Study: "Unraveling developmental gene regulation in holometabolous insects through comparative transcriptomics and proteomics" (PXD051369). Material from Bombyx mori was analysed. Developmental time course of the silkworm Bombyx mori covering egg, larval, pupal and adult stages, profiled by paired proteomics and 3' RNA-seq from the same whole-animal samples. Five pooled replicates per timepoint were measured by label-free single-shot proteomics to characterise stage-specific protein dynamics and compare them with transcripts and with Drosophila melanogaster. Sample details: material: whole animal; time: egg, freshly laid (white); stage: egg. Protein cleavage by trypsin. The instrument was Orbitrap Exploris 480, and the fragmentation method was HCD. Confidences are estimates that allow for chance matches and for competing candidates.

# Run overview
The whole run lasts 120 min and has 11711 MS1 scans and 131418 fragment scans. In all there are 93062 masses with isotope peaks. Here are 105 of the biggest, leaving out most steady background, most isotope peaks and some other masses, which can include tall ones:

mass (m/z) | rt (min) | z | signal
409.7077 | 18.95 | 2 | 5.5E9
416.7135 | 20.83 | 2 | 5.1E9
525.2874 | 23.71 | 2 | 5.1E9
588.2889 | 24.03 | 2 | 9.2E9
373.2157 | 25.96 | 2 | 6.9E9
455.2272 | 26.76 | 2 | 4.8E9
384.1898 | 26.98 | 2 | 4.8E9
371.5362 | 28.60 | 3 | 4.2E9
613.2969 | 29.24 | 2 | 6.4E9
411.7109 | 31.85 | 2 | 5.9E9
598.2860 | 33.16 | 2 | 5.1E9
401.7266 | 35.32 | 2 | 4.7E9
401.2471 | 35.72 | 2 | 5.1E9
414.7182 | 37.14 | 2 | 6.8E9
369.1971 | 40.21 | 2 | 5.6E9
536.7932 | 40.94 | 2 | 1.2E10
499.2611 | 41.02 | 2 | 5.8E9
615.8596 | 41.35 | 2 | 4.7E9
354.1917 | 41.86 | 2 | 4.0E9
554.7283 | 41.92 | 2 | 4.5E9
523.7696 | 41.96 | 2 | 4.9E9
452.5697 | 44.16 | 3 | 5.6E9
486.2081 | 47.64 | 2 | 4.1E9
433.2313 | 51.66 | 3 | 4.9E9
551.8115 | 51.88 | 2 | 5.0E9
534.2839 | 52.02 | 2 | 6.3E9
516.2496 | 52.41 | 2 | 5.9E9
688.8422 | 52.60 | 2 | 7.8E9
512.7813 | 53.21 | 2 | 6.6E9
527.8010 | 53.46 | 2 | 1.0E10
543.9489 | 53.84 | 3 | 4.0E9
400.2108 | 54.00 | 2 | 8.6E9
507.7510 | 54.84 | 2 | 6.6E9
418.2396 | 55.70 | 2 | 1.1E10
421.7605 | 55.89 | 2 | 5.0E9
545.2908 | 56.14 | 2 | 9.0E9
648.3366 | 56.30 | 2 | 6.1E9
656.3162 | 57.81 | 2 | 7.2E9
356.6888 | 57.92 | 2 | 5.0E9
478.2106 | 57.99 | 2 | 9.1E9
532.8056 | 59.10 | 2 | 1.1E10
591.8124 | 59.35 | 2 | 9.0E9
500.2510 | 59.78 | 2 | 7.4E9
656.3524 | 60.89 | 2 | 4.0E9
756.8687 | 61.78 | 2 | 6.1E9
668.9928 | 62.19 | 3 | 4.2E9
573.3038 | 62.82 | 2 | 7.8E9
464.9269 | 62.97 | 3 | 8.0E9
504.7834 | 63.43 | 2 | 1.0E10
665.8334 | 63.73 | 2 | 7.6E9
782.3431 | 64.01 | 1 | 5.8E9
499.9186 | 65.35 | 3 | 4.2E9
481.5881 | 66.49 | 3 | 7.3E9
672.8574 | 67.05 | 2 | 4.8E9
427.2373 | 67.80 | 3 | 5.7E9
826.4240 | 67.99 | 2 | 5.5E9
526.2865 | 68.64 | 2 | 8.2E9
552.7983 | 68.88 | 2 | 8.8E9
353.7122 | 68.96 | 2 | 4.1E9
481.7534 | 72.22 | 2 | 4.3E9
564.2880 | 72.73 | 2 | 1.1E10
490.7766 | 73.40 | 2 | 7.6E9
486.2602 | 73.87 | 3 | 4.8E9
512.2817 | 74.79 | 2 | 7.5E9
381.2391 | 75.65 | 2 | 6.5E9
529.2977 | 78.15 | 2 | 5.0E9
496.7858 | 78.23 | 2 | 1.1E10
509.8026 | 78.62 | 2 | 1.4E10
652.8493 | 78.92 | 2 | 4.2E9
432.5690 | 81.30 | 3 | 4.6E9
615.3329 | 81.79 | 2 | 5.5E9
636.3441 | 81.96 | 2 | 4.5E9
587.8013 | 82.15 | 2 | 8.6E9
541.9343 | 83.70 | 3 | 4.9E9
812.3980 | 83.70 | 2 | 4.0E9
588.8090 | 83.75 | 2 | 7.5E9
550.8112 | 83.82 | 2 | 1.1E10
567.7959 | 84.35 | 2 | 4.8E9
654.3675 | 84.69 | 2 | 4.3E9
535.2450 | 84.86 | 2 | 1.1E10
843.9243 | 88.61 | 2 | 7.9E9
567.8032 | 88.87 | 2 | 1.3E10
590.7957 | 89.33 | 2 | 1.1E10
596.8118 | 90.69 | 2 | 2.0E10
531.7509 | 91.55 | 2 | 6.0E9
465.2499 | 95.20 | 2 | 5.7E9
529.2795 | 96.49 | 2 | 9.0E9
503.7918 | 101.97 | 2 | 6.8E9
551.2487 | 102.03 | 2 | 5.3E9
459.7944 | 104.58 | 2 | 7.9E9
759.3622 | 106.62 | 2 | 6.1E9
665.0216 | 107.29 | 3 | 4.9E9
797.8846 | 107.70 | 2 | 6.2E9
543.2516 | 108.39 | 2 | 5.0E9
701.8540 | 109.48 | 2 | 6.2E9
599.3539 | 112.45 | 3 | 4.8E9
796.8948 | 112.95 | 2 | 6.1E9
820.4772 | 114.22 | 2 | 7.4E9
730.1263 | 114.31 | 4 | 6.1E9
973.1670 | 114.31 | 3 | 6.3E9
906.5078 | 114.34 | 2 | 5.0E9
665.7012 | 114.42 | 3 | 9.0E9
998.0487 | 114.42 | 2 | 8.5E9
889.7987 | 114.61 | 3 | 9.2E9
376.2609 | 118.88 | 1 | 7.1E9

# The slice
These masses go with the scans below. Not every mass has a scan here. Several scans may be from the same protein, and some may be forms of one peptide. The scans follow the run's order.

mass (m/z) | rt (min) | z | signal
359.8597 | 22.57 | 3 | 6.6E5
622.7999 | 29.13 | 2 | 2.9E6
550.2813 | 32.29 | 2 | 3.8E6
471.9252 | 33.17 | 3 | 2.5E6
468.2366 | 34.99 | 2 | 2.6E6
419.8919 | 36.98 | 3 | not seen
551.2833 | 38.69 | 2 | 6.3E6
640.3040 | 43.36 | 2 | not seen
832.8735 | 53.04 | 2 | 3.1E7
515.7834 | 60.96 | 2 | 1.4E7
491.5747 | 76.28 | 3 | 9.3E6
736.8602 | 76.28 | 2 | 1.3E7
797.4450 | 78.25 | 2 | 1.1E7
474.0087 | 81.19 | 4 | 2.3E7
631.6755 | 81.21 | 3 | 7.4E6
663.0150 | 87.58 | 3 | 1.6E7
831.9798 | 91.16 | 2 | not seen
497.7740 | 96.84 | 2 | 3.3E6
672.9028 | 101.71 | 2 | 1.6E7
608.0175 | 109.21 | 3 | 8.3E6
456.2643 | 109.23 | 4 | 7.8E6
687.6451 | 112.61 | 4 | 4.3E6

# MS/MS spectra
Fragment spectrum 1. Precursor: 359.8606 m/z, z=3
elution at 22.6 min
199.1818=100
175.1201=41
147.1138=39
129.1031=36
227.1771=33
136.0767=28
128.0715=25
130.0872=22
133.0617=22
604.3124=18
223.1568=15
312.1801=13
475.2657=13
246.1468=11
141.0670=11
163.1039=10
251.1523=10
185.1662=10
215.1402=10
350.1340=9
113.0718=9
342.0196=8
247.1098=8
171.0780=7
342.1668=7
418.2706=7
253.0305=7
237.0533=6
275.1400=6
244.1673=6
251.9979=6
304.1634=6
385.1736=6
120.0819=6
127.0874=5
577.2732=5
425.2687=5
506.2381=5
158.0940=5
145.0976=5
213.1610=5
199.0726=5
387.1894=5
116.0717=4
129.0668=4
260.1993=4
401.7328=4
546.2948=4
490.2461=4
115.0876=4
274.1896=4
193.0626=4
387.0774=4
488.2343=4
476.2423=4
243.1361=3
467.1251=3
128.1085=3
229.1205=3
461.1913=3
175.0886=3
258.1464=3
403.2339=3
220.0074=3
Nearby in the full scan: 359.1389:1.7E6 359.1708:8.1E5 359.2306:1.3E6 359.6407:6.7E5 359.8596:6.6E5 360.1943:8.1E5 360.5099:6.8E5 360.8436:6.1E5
Explained peaks: -
Candidate sequences: unknown

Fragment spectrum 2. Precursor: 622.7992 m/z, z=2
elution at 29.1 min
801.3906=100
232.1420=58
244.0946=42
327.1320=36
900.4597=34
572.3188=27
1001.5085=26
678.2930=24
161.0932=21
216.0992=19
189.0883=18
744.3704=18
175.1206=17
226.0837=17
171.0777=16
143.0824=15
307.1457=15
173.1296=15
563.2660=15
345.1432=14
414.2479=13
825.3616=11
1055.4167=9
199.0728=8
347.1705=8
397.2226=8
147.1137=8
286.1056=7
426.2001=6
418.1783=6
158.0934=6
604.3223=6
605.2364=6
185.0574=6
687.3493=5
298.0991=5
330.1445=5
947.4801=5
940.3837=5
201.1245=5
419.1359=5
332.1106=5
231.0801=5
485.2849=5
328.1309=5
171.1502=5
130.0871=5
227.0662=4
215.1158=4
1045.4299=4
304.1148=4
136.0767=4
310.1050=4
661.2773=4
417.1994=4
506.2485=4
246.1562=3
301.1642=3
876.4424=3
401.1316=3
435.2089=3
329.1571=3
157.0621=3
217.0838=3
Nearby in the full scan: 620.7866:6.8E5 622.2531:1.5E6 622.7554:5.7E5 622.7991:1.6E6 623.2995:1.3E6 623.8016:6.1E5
Explained peaks:
m/z 175.1206: y1
m/z 246.1562: y2
m/z 414.2479: y4
m/z 485.2849: y5
m/z 572.3188: y6
m/z 687.3493: y7
m/z 744.3704: y8
m/z 801.3906: y9
m/z 900.4597: y10
m/z 1001.5085: y11
m/z 244.0946: b2
m/z 345.1432: b3
m/z 158.0934: y1-NH3
m/z 397.2226: y4-NH3
m/z 226.0837: b2-H2O
m/z 227.0662: b2-NH3
m/z 327.1320: b3-H2O
m/z 426.2001: b4-H2O
m/z 216.0992: a2
m/z 143.0824: int AA
m/z 173.1296: int TV-CO
m/z 201.1245: int TV
Candidate sequences:
* NETVGGDSAPAAR - almost certain, 99%
From: Sec13-like protein (732957, Q1HPY4)

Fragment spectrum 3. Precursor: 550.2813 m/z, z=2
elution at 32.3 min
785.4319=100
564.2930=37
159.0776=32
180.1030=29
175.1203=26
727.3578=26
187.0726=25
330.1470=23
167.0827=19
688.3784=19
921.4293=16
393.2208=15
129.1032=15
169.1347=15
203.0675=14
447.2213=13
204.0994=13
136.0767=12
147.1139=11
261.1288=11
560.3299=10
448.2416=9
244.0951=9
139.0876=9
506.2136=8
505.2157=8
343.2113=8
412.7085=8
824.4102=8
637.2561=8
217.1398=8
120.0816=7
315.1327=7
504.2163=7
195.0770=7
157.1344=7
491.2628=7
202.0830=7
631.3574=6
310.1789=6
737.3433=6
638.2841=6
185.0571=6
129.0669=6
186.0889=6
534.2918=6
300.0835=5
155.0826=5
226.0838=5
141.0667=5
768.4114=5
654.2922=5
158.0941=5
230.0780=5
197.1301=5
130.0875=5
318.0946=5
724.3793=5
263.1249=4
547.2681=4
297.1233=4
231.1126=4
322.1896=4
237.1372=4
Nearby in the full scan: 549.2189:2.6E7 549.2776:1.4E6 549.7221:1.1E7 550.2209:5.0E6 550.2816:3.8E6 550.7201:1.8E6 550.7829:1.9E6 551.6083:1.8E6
Explained peaks:
m/z 175.1203: y1
m/z 631.3574: y6
m/z 688.3784: y7
m/z 785.4319: y8
m/z 393.2208: y8 2+
m/z 187.0726: b2
m/z 315.1327: b3
m/z 158.0941: y1-NH3
m/z 768.4114: y8-NH3
m/z 448.2416: y9-H2O 2+
m/z 297.1233: b3-H2O
m/z 159.0776: a2
m/z 186.0889: int GAG
Candidate sequences:
* DAQPGAGNTLR - almost certain, 99%
From: PH domain-containing protein (A0A8R2AHX6)

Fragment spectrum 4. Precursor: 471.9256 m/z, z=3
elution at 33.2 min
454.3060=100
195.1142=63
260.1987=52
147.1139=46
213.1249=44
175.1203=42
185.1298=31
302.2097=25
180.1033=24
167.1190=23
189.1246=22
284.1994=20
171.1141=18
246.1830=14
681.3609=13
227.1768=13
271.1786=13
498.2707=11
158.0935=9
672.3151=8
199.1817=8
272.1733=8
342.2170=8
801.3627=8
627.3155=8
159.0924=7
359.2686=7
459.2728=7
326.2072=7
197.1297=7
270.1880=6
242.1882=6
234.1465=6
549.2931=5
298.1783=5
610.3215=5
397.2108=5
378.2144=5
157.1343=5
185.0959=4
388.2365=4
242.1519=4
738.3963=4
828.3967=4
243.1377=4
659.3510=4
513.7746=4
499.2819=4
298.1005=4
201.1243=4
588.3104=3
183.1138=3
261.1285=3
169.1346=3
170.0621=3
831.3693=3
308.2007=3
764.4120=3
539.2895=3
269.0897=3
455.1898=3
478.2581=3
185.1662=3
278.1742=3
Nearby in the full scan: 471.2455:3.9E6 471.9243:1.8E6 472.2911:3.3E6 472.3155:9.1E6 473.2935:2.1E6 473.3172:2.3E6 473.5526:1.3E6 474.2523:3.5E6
Explained peaks:
m/z 175.1203: y1
m/z 388.2365: y4
m/z 459.2728: y5
m/z 588.3104: y6
m/z 659.3510: y7
m/z 278.1742: b4 2+
m/z 378.2144: b6 2+
m/z 478.2581: b8 2+
m/z 513.7746: b9 2+
m/z 549.2931: b10 2+
m/z 158.0935: y1-NH3
m/z 738.3963: b6-NH3
Candidate sequences:
* RRLEAEAEAAAAR - highly likely, 90%
From: PH domain-containing protein (A0A8R2AHX6)

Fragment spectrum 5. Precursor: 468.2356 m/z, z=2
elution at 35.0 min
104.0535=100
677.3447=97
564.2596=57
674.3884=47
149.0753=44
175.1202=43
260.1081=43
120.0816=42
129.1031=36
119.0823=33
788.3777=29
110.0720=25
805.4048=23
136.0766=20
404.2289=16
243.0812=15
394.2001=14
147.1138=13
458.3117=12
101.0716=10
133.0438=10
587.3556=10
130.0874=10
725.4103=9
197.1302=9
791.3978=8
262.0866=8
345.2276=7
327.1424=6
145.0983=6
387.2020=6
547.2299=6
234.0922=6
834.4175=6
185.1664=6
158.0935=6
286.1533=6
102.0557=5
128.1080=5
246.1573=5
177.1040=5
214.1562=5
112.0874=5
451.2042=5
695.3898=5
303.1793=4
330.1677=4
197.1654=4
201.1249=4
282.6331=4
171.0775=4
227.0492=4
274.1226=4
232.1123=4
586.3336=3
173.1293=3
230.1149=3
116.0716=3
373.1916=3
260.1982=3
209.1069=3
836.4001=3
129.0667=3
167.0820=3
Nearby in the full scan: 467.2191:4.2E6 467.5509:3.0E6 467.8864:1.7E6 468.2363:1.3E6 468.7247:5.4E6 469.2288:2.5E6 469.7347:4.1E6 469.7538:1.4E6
Explained peaks:
m/z 175.1202: y1
m/z 246.1573: y2
m/z 345.2276: y3
m/z 458.3117: y4
m/z 587.3556: y5
m/z 674.3884: y6
m/z 834.4175: y7
m/z 262.0866: b2
m/z 158.0935: y1-NH3
m/z 234.0922: a2
m/z 102.0557: imm E
m/z 112.0874: imm R-NH3
m/z 133.0438: imm C(cam)
Candidate sequences:
* TC(cam)SELVAR - almost certain, 99%
From: PH domain-containing protein (A0A8R2AHX6)

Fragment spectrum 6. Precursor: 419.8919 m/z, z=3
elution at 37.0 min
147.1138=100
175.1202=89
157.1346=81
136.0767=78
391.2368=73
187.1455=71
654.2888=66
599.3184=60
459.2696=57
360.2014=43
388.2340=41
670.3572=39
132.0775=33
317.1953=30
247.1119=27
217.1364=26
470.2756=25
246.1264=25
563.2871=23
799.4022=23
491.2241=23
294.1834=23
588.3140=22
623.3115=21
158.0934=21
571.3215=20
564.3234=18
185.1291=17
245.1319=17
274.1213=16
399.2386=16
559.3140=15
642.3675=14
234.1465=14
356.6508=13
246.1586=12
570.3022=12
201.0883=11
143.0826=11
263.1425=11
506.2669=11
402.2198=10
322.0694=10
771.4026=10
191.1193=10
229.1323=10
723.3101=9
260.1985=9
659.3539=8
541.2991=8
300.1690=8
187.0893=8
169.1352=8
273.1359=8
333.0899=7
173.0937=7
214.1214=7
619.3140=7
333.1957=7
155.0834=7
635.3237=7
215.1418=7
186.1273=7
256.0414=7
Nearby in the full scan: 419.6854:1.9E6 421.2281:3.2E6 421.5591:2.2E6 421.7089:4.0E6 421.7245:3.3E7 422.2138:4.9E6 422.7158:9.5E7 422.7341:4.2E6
Against scan 4, the neutral mass is about 156.10 Da lighter. Recurring here: that scan's y1, y4, y5, y6 and y7.
Explained peaks:
m/z 175.1202: y1
m/z 246.1586: y2
m/z 317.1953: y3
m/z 388.2340: y4
m/z 459.2696: y5
m/z 588.3140: y6
m/z 659.3539: y7
m/z 399.2386: b3
m/z 470.2756: b4
m/z 599.3184: b5
m/z 670.3572: b6
m/z 799.4022: b7
m/z 158.0934: y1-NH3
m/z 229.1323: y2-NH3
m/z 300.1690: y3-NH3
m/z 570.3022: y6-H2O
m/z 191.1193: b3-H2O 2+
m/z 571.3215: a5
m/z 771.4026: a7
m/z 214.1214: int AAA
Candidate sequences:
* RLEAEAEAAAAR - almost certain, 99%
From: PH domain-containing protein (A0A8R2AHX6)

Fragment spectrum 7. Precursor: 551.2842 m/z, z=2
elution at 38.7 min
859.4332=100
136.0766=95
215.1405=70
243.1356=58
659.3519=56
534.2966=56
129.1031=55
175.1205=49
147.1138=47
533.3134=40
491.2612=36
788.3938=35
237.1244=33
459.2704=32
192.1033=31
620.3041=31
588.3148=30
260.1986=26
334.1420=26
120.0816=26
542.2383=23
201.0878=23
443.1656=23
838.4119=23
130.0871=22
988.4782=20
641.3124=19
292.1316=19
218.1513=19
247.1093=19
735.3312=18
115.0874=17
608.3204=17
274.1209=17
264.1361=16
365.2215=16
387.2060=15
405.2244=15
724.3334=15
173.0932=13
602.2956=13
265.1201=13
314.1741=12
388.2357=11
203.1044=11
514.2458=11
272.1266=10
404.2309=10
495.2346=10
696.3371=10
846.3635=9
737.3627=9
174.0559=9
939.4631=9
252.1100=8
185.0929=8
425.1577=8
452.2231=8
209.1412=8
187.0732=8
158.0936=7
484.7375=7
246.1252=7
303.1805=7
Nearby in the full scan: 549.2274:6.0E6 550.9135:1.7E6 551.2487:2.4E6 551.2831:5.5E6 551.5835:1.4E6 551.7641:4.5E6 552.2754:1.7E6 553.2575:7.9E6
Compared with scan 6, the neutral mass is about 156.10 Da lighter. The peaks in common include scan 6's y1, y4, y5, y6 and y7. Shifted by that mass: scan 6's b3 to 243.1356 (b2 here), b4 to 314.1741 (b3 here).
Explained peaks:
m/z 175.1205: y1
m/z 388.2357: y4
m/z 459.2704: y5
m/z 588.3148: y6
m/z 659.3519: y7
m/z 788.3938: y8
m/z 859.4332: y9
m/z 988.4782: y10
m/z 243.1356: b2
m/z 314.1741: b3
m/z 158.0936: y1-NH3
m/z 215.1405: a2
m/z 272.1266: int AEA
Candidate sequences:
* LEAEAEAAAAR - almost certain, 99%
From: PH domain-containing protein (A0A8R2AHX6)

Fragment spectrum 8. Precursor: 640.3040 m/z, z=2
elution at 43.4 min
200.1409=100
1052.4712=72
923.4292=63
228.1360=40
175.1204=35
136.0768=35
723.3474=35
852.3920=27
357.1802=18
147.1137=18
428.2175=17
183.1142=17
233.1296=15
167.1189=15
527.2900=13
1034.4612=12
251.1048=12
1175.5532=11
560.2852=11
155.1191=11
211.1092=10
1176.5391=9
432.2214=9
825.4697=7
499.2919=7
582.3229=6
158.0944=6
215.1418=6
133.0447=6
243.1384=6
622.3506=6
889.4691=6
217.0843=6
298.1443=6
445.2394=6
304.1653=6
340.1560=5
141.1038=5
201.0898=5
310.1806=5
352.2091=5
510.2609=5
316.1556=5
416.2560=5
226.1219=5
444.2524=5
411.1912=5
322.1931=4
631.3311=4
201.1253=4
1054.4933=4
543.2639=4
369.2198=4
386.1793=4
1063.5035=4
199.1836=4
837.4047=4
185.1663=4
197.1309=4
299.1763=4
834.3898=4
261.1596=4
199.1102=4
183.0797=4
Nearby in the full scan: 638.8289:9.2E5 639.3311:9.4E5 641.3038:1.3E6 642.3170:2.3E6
Explained peaks:
m/z 175.1204: y1
m/z 304.1653: y2
m/z 432.2214: y3
m/z 560.2852: y4
m/z 723.3474: y5
m/z 852.3920: y6
m/z 923.4292: y7
m/z 1052.4712: y8
m/z 228.1360: b2
m/z 357.1802: b3
m/z 428.2175: b4
m/z 158.0944: y1-NH3
m/z 1034.4612: y8-H2O
m/z 211.1092: b2-NH3
m/z 340.1560: b3-NH3
m/z 411.1912: b4-NH3
m/z 200.1409: a2
m/z 183.0797: int EA-H2O
m/z 201.0898: int EA
m/z 215.1418: int LE-CO
m/z 243.1384: int LE
m/z 136.0768: imm Y
Candidate sequences:
* NLEAEYQQER - almost certain, 99%
From: Uncharacterized protein (A0A8R2AGT6)

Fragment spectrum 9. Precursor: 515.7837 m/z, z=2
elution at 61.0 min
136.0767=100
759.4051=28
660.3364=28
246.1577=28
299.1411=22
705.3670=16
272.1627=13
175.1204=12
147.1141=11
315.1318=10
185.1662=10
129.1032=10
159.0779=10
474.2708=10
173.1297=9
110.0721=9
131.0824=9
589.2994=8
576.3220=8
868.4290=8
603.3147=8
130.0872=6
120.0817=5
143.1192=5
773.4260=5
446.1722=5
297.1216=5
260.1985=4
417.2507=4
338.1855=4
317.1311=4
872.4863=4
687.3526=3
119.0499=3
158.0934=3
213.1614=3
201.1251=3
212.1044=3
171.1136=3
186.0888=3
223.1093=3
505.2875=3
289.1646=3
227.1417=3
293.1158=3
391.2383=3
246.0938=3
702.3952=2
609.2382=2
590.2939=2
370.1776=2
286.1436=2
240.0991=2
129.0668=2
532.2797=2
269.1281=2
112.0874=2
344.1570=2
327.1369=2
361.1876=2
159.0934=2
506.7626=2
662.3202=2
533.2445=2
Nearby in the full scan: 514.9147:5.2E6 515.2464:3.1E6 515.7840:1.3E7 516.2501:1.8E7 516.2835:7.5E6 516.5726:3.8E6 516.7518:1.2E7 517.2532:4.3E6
Explained peaks:
m/z 175.1204: y1
m/z 246.1577: y2
m/z 361.1876: y3
m/z 474.2708: y4
m/z 589.2994: y5
m/z 660.3364: y6
m/z 759.4051: y7
m/z 872.4863: y8
m/z 159.0779: b2
m/z 272.1627: b3
m/z 158.0934: y1-NH3
m/z 344.1570: y3-NH3
m/z 131.0824: a2
m/z 286.1436: int VAD
m/z 112.0874: imm R-NH3
Candidate sequences:
* SAIVADIDAR - almost certain, 99%
From: Coatomer subunit epsilon (COPE, D2Y4R6)
Probable co-eluting peptide: YYEANMIK (2+), giving y1 147.1141, y2 260.1985, b2 327.1369, y3 391.2383, y4 505.2875, y5 576.3220, y6 705.3670, y7 868.4290

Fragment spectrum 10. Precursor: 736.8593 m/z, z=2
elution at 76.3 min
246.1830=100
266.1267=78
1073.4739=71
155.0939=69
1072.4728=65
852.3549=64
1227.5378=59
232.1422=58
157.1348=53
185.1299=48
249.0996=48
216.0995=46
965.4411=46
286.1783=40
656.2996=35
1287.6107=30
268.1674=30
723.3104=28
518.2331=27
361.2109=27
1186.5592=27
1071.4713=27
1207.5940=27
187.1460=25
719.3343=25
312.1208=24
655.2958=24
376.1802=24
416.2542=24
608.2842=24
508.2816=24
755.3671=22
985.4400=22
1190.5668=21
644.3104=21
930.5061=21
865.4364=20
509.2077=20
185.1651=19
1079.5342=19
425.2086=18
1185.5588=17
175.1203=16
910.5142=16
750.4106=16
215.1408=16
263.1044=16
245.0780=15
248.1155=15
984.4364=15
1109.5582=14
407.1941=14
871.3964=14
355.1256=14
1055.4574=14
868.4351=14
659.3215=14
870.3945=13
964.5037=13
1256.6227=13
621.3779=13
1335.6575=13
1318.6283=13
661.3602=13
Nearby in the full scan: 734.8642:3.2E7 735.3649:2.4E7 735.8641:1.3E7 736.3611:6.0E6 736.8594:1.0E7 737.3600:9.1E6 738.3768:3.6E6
Explained peaks:
m/z 246.1830: y2
m/z 361.2109: y3
m/z 508.2816: y4
m/z 750.4106: y6
m/z 865.4364: y7
m/z 964.5037: y8
m/z 1079.5342: y9
m/z 1207.5940: y10
m/z 1335.6575: y11
m/z 266.1267: b2
m/z 608.2842: b5
m/z 723.3104: b6
m/z 852.3549: b7
m/z 965.4411: b8
m/z 1227.5378: b10
m/z 1190.5668: y10-NH3
m/z 1318.6283: y11-NH3
m/z 659.3215: y11-H2O 2+
m/z 248.1155: b2-H2O
m/z 249.0996: b2-NH3
m/z 376.1802: b3-H2O
m/z 655.2958: b11-NH3 2+
m/z 245.0780: int DE
m/z 263.1044: int FD
Candidate sequences:
* HQQDVDELFDVK - almost certain, 99%
From: Coatomer subunit epsilon (COPE, D2Y4R6)

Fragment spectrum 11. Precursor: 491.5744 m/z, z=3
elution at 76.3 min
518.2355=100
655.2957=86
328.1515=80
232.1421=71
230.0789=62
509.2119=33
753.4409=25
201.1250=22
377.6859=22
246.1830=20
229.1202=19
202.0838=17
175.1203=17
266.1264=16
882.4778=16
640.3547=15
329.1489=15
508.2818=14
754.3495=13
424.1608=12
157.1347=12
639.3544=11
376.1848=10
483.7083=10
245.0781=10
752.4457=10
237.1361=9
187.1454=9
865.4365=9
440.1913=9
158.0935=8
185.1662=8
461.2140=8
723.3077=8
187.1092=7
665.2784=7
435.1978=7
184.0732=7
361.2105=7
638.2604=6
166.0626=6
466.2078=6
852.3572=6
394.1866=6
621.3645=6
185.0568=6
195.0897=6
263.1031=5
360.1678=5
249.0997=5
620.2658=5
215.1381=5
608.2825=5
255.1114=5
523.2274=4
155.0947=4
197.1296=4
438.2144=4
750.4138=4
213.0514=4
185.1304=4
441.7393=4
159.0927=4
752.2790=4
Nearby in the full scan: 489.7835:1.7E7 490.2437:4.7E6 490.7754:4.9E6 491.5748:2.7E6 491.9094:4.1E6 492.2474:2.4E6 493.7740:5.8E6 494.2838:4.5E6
The same neutral mass as scan 10, in a different charge state and at about the same time. Shared peaks include that scan's b5, b6, b7, y2, y3, y4, y6 and y7.
Explained peaks:
m/z 246.1830: y2
m/z 361.2105: y3
m/z 508.2818: y4
m/z 621.3645: y5
m/z 750.4138: y6
m/z 865.4365: y7
m/z 266.1264: b2
m/z 394.1866: b3
m/z 509.2119: b4
m/z 255.1114: b4 2+
m/z 608.2825: b5
m/z 723.3077: b6
m/z 852.3572: b7
m/z 249.0997: b2-NH3
m/z 655.2957: b11-NH3 2+
Candidate sequences:
* HQQDVDELFDVK - almost certain, 99%
From: Coatomer subunit epsilon (COPE, D2Y4R6)

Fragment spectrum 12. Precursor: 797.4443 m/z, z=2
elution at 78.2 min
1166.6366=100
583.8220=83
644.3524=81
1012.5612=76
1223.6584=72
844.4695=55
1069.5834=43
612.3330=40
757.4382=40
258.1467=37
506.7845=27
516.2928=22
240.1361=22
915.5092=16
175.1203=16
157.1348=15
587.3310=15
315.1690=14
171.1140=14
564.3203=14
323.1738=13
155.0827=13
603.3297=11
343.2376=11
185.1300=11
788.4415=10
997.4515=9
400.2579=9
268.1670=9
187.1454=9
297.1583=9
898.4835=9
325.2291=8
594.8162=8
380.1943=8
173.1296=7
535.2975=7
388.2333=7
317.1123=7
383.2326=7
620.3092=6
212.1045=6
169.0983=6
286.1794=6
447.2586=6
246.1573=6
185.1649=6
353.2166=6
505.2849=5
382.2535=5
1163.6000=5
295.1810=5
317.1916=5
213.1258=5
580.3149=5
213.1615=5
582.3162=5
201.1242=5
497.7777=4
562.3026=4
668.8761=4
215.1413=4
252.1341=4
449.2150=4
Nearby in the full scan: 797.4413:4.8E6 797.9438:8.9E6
Explained peaks:
m/z 175.1203: y1
m/z 246.1573: y2
m/z 317.1916: y3
m/z 388.2333: y4
m/z 516.2928: y6
m/z 587.3310: y7
m/z 644.3524: y8
m/z 757.4382: y9
m/z 844.4695: y10
m/z 915.5092: y11
m/z 1012.5612: y12
m/z 506.7845: y12 2+
m/z 1069.5834: y13
m/z 535.2975: y13 2+
m/z 1166.6366: y14
m/z 583.8220: y14 2+
m/z 1223.6584: y15
m/z 612.3330: y15 2+
m/z 668.8761: y16 2+
m/z 171.1140: b2
m/z 258.1467: b3
m/z 898.4835: y11-NH3
m/z 497.7777: y12-H2O 2+
m/z 603.3297: y15-H2O 2+
m/z 240.1361: b3-H2O
m/z 564.3203: b7-H2O
m/z 788.4415: prec-H2O 2+
m/z 155.0827: int GP
m/z 169.0983: int PA
m/z 173.1296: int SL-CO
m/z 201.1242: int SL
m/z 212.1045: int GPG
m/z 252.1341: int PGP
m/z 268.1670: int LGP
m/z 315.1690: int GSLG
m/z 323.1738: int PGPA
Candidate sequences:
* LGSLGPGPASLGAGAAAAR - almost certain, 99%
From: Coatomer subunit epsilon (COPE, D2Y4R6)

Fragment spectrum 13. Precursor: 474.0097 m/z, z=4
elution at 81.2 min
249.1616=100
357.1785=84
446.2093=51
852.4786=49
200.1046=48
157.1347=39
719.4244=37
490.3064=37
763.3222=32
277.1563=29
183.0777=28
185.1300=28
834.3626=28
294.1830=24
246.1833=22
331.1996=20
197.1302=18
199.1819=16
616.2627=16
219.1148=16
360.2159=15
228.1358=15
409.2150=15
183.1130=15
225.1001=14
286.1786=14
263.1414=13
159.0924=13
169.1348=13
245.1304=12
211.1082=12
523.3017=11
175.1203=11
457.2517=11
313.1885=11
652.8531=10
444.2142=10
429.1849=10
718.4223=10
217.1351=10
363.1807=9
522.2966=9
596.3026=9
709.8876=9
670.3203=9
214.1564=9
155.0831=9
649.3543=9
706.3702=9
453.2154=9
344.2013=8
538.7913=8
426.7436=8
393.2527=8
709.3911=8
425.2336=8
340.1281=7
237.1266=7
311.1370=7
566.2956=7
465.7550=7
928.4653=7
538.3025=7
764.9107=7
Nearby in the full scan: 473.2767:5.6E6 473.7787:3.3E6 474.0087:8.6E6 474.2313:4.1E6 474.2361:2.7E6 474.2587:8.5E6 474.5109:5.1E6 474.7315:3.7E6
Explained peaks:
m/z 246.1833: y2
m/z 393.2527: y3
m/z 197.1302: y3 2+
m/z 490.3064: y4
m/z 852.4786: y7
m/z 426.7436: y7 2+
m/z 538.7913: y9 2+
m/z 596.3026: y10 2+
m/z 652.8531: y11 2+
m/z 709.3911: y12 2+
m/z 277.1563: b2
m/z 764.9107: y13-NH3 2+
m/z 249.1616: a2
m/z 313.1885: int LAQ
m/z 340.1281: int DSH
m/z 344.2013: int PFV
m/z 363.1807: int HPQ
m/z 453.2154: int LDSH
m/z 706.3702: int PQHPFV
m/z 709.8876: y12 2+ iso1
Candidate sequences:
* YLAQLLDSHPQHPFVK - almost certain, 99%
From: Coatomer subunit epsilon (COPE, D2Y4R6)

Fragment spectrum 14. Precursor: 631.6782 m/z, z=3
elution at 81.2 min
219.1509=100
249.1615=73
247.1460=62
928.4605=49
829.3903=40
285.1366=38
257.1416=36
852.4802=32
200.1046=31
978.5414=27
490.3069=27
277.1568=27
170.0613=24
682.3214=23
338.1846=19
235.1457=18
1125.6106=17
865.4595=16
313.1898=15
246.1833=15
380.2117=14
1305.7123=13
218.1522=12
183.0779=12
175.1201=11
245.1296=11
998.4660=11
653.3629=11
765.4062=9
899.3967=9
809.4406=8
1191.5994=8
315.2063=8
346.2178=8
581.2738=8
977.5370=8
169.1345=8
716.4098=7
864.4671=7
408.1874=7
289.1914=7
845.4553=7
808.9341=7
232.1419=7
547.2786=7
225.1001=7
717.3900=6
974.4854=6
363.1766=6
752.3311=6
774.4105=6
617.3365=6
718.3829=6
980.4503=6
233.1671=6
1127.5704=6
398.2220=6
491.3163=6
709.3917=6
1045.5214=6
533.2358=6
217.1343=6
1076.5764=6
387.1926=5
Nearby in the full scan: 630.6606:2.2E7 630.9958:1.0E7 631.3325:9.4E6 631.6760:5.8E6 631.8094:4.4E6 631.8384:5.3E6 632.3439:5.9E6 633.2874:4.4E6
Same neutral mass as scan 13, in a different charge state and at about the same time. The peaks in common include that scan's b2, y2, y4, y7 and y12 2+.
Explained peaks:
m/z 246.1833: y2
m/z 490.3069: y4
m/z 852.4802: y7
m/z 1076.5764: y9
m/z 1191.5994: y10
m/z 709.3917: y12 2+
m/z 808.9341: y14 2+
m/z 277.1568: b2
m/z 249.1615: a2
m/z 313.1898: int LAQ
m/z 809.4406: y14 2+ iso1
Candidate sequences:
* YLAQLLDSHPQHPFVK - almost certain, 99%
From: Coatomer subunit epsilon (COPE, D2Y4R6)

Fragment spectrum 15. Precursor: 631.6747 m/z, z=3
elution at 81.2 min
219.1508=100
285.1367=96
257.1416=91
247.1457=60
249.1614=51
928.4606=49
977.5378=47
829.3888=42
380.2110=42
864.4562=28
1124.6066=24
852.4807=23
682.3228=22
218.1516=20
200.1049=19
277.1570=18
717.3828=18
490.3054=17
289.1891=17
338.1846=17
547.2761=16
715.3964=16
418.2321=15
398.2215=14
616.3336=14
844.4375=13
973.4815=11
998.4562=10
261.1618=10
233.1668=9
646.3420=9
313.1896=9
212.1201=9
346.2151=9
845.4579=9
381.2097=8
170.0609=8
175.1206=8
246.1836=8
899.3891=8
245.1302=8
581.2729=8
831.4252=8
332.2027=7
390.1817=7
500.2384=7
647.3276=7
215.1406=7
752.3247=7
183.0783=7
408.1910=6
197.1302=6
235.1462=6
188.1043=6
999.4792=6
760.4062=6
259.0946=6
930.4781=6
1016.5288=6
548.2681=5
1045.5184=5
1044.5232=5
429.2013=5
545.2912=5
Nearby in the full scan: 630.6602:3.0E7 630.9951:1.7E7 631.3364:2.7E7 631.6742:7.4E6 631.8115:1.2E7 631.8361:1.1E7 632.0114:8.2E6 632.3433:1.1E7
Same neutral mass as scan 13, in a different charge state and at about the same time. Recurring here: scan 13's b2, y2, y3 2+, y4 and y7.
Explained peaks:
m/z 246.1836: y2
m/z 197.1302: y3 2+
m/z 490.3054: y4
m/z 852.4807: y7
m/z 277.1570: b2
m/z 418.2321: y7-NH3 2+
m/z 249.1614: a2
Candidate sequences:
* YLAQLLDSHPQHPFVK - highly likely, 90%
From: Coatomer subunit epsilon (COPE, D2Y4R6)

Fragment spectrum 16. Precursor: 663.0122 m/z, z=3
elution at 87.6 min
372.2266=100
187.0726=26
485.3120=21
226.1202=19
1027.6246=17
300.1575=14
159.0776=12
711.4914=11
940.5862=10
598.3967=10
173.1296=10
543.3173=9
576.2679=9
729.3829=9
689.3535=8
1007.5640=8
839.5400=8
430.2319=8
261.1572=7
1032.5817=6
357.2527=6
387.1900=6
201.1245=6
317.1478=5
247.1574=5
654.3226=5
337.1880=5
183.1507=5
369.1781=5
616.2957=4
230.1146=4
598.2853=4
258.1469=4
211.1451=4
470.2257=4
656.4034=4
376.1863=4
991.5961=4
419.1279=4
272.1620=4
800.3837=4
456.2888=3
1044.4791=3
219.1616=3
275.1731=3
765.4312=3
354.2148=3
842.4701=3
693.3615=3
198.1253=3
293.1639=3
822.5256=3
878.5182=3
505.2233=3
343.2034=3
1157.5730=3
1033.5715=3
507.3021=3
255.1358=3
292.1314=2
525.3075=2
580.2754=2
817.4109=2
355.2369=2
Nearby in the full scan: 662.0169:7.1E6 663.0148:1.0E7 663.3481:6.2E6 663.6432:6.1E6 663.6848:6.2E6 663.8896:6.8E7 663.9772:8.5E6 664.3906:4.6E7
Explained peaks: -
Candidate sequences: unidentified
Part of the spectrum fits: DALSTQIIIPQK (2+), giving b2 187.0726, y2 275.1731, b3 300.1575, y3 372.2266, b4 387.1900, y4 485.3120, y5 598.3967, b6 616.2957, b7 729.3829, y7 839.5400, y8 940.5862

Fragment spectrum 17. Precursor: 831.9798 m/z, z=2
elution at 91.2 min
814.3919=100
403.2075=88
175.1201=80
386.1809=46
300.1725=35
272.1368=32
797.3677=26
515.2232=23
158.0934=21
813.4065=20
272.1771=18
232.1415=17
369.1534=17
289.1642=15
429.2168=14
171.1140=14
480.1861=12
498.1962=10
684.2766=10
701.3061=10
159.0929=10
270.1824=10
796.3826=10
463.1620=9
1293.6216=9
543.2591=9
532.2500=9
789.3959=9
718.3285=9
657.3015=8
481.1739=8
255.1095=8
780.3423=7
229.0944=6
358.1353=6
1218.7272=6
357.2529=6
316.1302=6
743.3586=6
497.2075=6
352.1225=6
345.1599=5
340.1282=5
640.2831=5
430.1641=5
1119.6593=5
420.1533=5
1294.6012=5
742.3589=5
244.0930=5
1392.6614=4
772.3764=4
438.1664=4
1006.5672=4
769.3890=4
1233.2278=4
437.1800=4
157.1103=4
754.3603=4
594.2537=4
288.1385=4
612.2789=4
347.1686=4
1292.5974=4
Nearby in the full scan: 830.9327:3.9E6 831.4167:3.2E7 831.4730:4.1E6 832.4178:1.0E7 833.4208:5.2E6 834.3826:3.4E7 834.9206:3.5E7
Explained peaks: -
Candidate sequences: no confident match

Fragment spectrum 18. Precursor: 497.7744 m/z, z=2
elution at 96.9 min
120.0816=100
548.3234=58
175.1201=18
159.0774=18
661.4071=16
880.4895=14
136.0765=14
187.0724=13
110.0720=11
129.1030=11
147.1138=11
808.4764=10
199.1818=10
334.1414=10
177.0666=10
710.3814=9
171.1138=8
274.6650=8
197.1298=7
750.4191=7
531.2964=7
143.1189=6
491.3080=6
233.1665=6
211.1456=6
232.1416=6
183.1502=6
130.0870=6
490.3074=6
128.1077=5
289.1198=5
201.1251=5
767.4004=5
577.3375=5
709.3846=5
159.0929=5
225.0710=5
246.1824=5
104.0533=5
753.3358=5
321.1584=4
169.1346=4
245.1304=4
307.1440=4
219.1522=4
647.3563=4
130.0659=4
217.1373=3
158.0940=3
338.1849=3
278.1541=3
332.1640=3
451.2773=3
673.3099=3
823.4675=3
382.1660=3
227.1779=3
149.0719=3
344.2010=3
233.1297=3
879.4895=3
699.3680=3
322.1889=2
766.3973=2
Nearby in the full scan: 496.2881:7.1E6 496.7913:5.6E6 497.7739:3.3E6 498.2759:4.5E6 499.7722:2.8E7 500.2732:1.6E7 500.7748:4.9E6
Explained peaks:
m/z 175.1201: y1
m/z 338.1849: y2
m/z 548.3234: y4
m/z 274.6650: y4 2+
m/z 661.4071: y5
m/z 808.4764: y6
m/z 187.0724: b2
m/z 334.1414: b3
m/z 158.0940: y1-NH3
m/z 321.1584: y2-NH3
m/z 531.2964: y4-NH3
m/z 159.0774: a2
m/z 183.1502: int LP-CO
m/z 211.1456: int LP
m/z 120.0816: imm F
m/z 136.0765: imm Y
Candidate sequences:
* DAFLPLYR - almost certain, 98%
From: Uncharacterized protein (101746151, A0A8R2AK19)

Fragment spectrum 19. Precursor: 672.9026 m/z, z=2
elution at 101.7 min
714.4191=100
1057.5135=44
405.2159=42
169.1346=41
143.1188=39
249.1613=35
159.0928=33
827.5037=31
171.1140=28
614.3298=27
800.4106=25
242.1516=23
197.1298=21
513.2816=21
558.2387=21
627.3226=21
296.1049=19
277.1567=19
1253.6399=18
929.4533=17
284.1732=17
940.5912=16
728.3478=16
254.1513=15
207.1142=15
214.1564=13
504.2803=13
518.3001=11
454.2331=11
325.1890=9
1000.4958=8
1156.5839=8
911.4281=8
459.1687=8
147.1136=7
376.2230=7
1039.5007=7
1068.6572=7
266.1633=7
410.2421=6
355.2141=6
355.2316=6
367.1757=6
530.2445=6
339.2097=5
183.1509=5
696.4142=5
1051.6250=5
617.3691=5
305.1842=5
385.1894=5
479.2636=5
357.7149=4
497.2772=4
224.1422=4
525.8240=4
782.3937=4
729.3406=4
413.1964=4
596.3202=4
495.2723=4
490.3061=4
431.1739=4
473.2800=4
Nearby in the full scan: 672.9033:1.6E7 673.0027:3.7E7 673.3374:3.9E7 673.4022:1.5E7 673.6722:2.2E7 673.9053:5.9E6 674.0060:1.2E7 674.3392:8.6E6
Explained peaks:
m/z 147.1136: y1
m/z 305.1842: y3
m/z 376.2230: y4
m/z 504.2803: y6
m/z 617.3691: y7
m/z 714.4191: y8
m/z 357.7149: y8 2+
m/z 827.5037: y9
m/z 940.5912: y10
m/z 1068.6572: y11
m/z 277.1567: b2
m/z 405.2159: b3
m/z 518.3001: b4
m/z 696.4142: y8-H2O
m/z 1051.6250: y11-NH3
m/z 525.8240: y11-H2O 2+
m/z 249.1613: a2
m/z 490.3061: a4
m/z 242.1516: int LGA
m/z 410.2421: int PLGAA
m/z 497.2772: int PLGAAS
Candidate sequences:
* YLQIIPLGAASAK - almost certain, 99%
From: PH domain-containing protein (A0A8R2AHX6)

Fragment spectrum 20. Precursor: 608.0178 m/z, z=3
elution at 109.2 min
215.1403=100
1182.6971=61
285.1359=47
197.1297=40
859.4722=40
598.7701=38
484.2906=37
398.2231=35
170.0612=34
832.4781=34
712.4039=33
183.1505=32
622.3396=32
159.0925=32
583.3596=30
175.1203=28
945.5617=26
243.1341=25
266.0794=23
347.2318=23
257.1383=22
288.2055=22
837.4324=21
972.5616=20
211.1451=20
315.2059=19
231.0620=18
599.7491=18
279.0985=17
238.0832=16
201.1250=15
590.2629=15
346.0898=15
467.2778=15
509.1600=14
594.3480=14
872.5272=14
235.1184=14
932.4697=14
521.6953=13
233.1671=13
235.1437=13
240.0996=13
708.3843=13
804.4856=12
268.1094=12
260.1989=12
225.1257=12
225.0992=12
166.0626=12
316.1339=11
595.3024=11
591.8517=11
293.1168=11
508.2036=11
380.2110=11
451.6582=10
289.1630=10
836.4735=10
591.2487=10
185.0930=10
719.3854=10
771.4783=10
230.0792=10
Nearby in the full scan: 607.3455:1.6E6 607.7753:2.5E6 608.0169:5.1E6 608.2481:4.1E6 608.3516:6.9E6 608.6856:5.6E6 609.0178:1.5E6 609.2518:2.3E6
Explained peaks:
m/z 260.1989: y2
m/z 347.2318: y3
m/z 484.2906: y4
m/z 583.3596: y5
m/z 712.4039: y6
m/z 859.4722: y7
m/z 972.5616: y8
m/z 1182.6971: y10
m/z 591.8517: y10 2+
m/z 243.1341: b2
m/z 225.1257: b2-H2O
m/z 622.3396: b5-H2O
m/z 719.3854: b6-H2O
m/z 832.4781: b7-H2O
m/z 945.5617: b8-H2O
m/z 215.1403: a2
m/z 398.2231: int LFH
Candidate sequences:
* ELLFHPLLFEVHSLK - almost certain, 99%
From: Nuclear receptor-binding protein homolog (A0A8R2LY31)

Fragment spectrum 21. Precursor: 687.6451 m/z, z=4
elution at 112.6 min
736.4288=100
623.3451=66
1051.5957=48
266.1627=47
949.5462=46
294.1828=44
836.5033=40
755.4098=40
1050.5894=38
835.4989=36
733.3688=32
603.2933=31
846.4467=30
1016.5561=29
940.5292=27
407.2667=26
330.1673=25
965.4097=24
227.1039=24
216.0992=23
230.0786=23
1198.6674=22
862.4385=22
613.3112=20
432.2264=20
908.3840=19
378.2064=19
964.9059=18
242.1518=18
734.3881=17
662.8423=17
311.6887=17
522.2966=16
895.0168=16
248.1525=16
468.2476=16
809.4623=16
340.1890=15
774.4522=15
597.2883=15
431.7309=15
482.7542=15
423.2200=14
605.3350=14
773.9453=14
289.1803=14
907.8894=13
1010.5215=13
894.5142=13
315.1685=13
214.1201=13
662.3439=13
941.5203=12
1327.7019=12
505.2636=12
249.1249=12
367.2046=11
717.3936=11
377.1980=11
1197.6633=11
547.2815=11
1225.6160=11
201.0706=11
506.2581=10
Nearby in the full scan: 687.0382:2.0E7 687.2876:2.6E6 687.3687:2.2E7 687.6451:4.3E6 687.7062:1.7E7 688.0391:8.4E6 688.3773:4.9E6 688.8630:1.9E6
Explained peaks:
m/z 755.4098: y7
m/z 378.2064: y7 2+
m/z 940.5292: y9
m/z 717.3936: y14 2+
m/z 773.9453: y15 2+
m/z 809.4623: y16 2+
m/z 894.5142: y18 2+
m/z 505.2636: b5
m/z 733.3688: b7
m/z 846.4467: b8
m/z 1016.5561: b10
m/z 941.5203: b9-H2O
m/z 895.0168: b18-H2O 2+
m/z 1198.6674: b24-H2O 2+
m/z 774.4522: y15 2+ iso1
Candidate sequences:
* APQHADLLLGLALTAAHLGKPPEVSAR picked at isotope +1 - highly likely, 90%
From: Coatomer subunit epsilon (COPE, D2Y4R6)

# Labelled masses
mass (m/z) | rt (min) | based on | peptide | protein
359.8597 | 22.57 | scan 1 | unassigned | -
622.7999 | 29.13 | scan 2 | NETVGGDSAPAAR | Sec13-like protein (Q1HPY4)
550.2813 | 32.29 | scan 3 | DAQPGAGNTLR | PH domain-containing protein (A0A8R2AHX6)
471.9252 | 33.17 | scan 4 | RRLEAEAEAAAAR | PH domain-containing protein (A0A8R2AHX6)
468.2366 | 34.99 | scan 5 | TC(cam)SELVAR | PH domain-containing protein (A0A8R2AHX6)
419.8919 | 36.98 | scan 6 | RLEAEAEAAAAR | PH domain-containing protein (A0A8R2AHX6)
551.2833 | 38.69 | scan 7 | LEAEAEAAAAR | PH domain-containing protein (A0A8R2AHX6)
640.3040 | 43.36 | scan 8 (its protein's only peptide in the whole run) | NLEAEYQQER | Uncharacterized protein (A0A8R2AGT6) (rests on one peptide)
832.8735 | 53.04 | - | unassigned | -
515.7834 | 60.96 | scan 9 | SAIVADIDAR | COPE
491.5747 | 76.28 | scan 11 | HQQDVDELFDVK | COPE
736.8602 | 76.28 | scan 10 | HQQDVDELFDVK | COPE
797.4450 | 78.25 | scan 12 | LGSLGPGPASLGAGAAAAR | COPE
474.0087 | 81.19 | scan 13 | YLAQLLDSHPQHPFVK | COPE
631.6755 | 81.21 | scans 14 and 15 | YLAQLLDSHPQHPFVK | COPE
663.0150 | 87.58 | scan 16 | unassigned | -
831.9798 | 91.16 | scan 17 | unassigned | -
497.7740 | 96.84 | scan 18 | DAFLPLYR | Uncharacterized protein (A0A8R2AK19)
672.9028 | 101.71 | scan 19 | YLQIIPLGAASAK | PH domain-containing protein (A0A8R2AHX6)
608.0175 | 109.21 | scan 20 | ELLFHPLLFEVHSLK | Nuclear receptor-binding protein homolog (A0A8R2LY31)
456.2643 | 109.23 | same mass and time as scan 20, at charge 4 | ELLFHPLLFEVHSLK | Nuclear receptor-binding protein homolog (A0A8R2LY31)
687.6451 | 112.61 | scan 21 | APQHADLLLGLALTAAHLGKPPEVSAR picked at isotope +1 | COPE

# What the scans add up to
- Scans 3, 4, 5, 6, 7 and 19: 6 peptides of PH domain-containing protein (A0A8R2AHX6). These scans cover residues 157-164, 524-536, 715-727 and 743-753 of its 776 residues.
- Scans 9, 10, 11, 12, 13, 14, 15 and 21: 5 peptides of Coatomer subunit epsilon (COPE, D2Y4R6). These scans cover residues 4-15, 89-98, 203-221 and 238-280 of its 302 residues.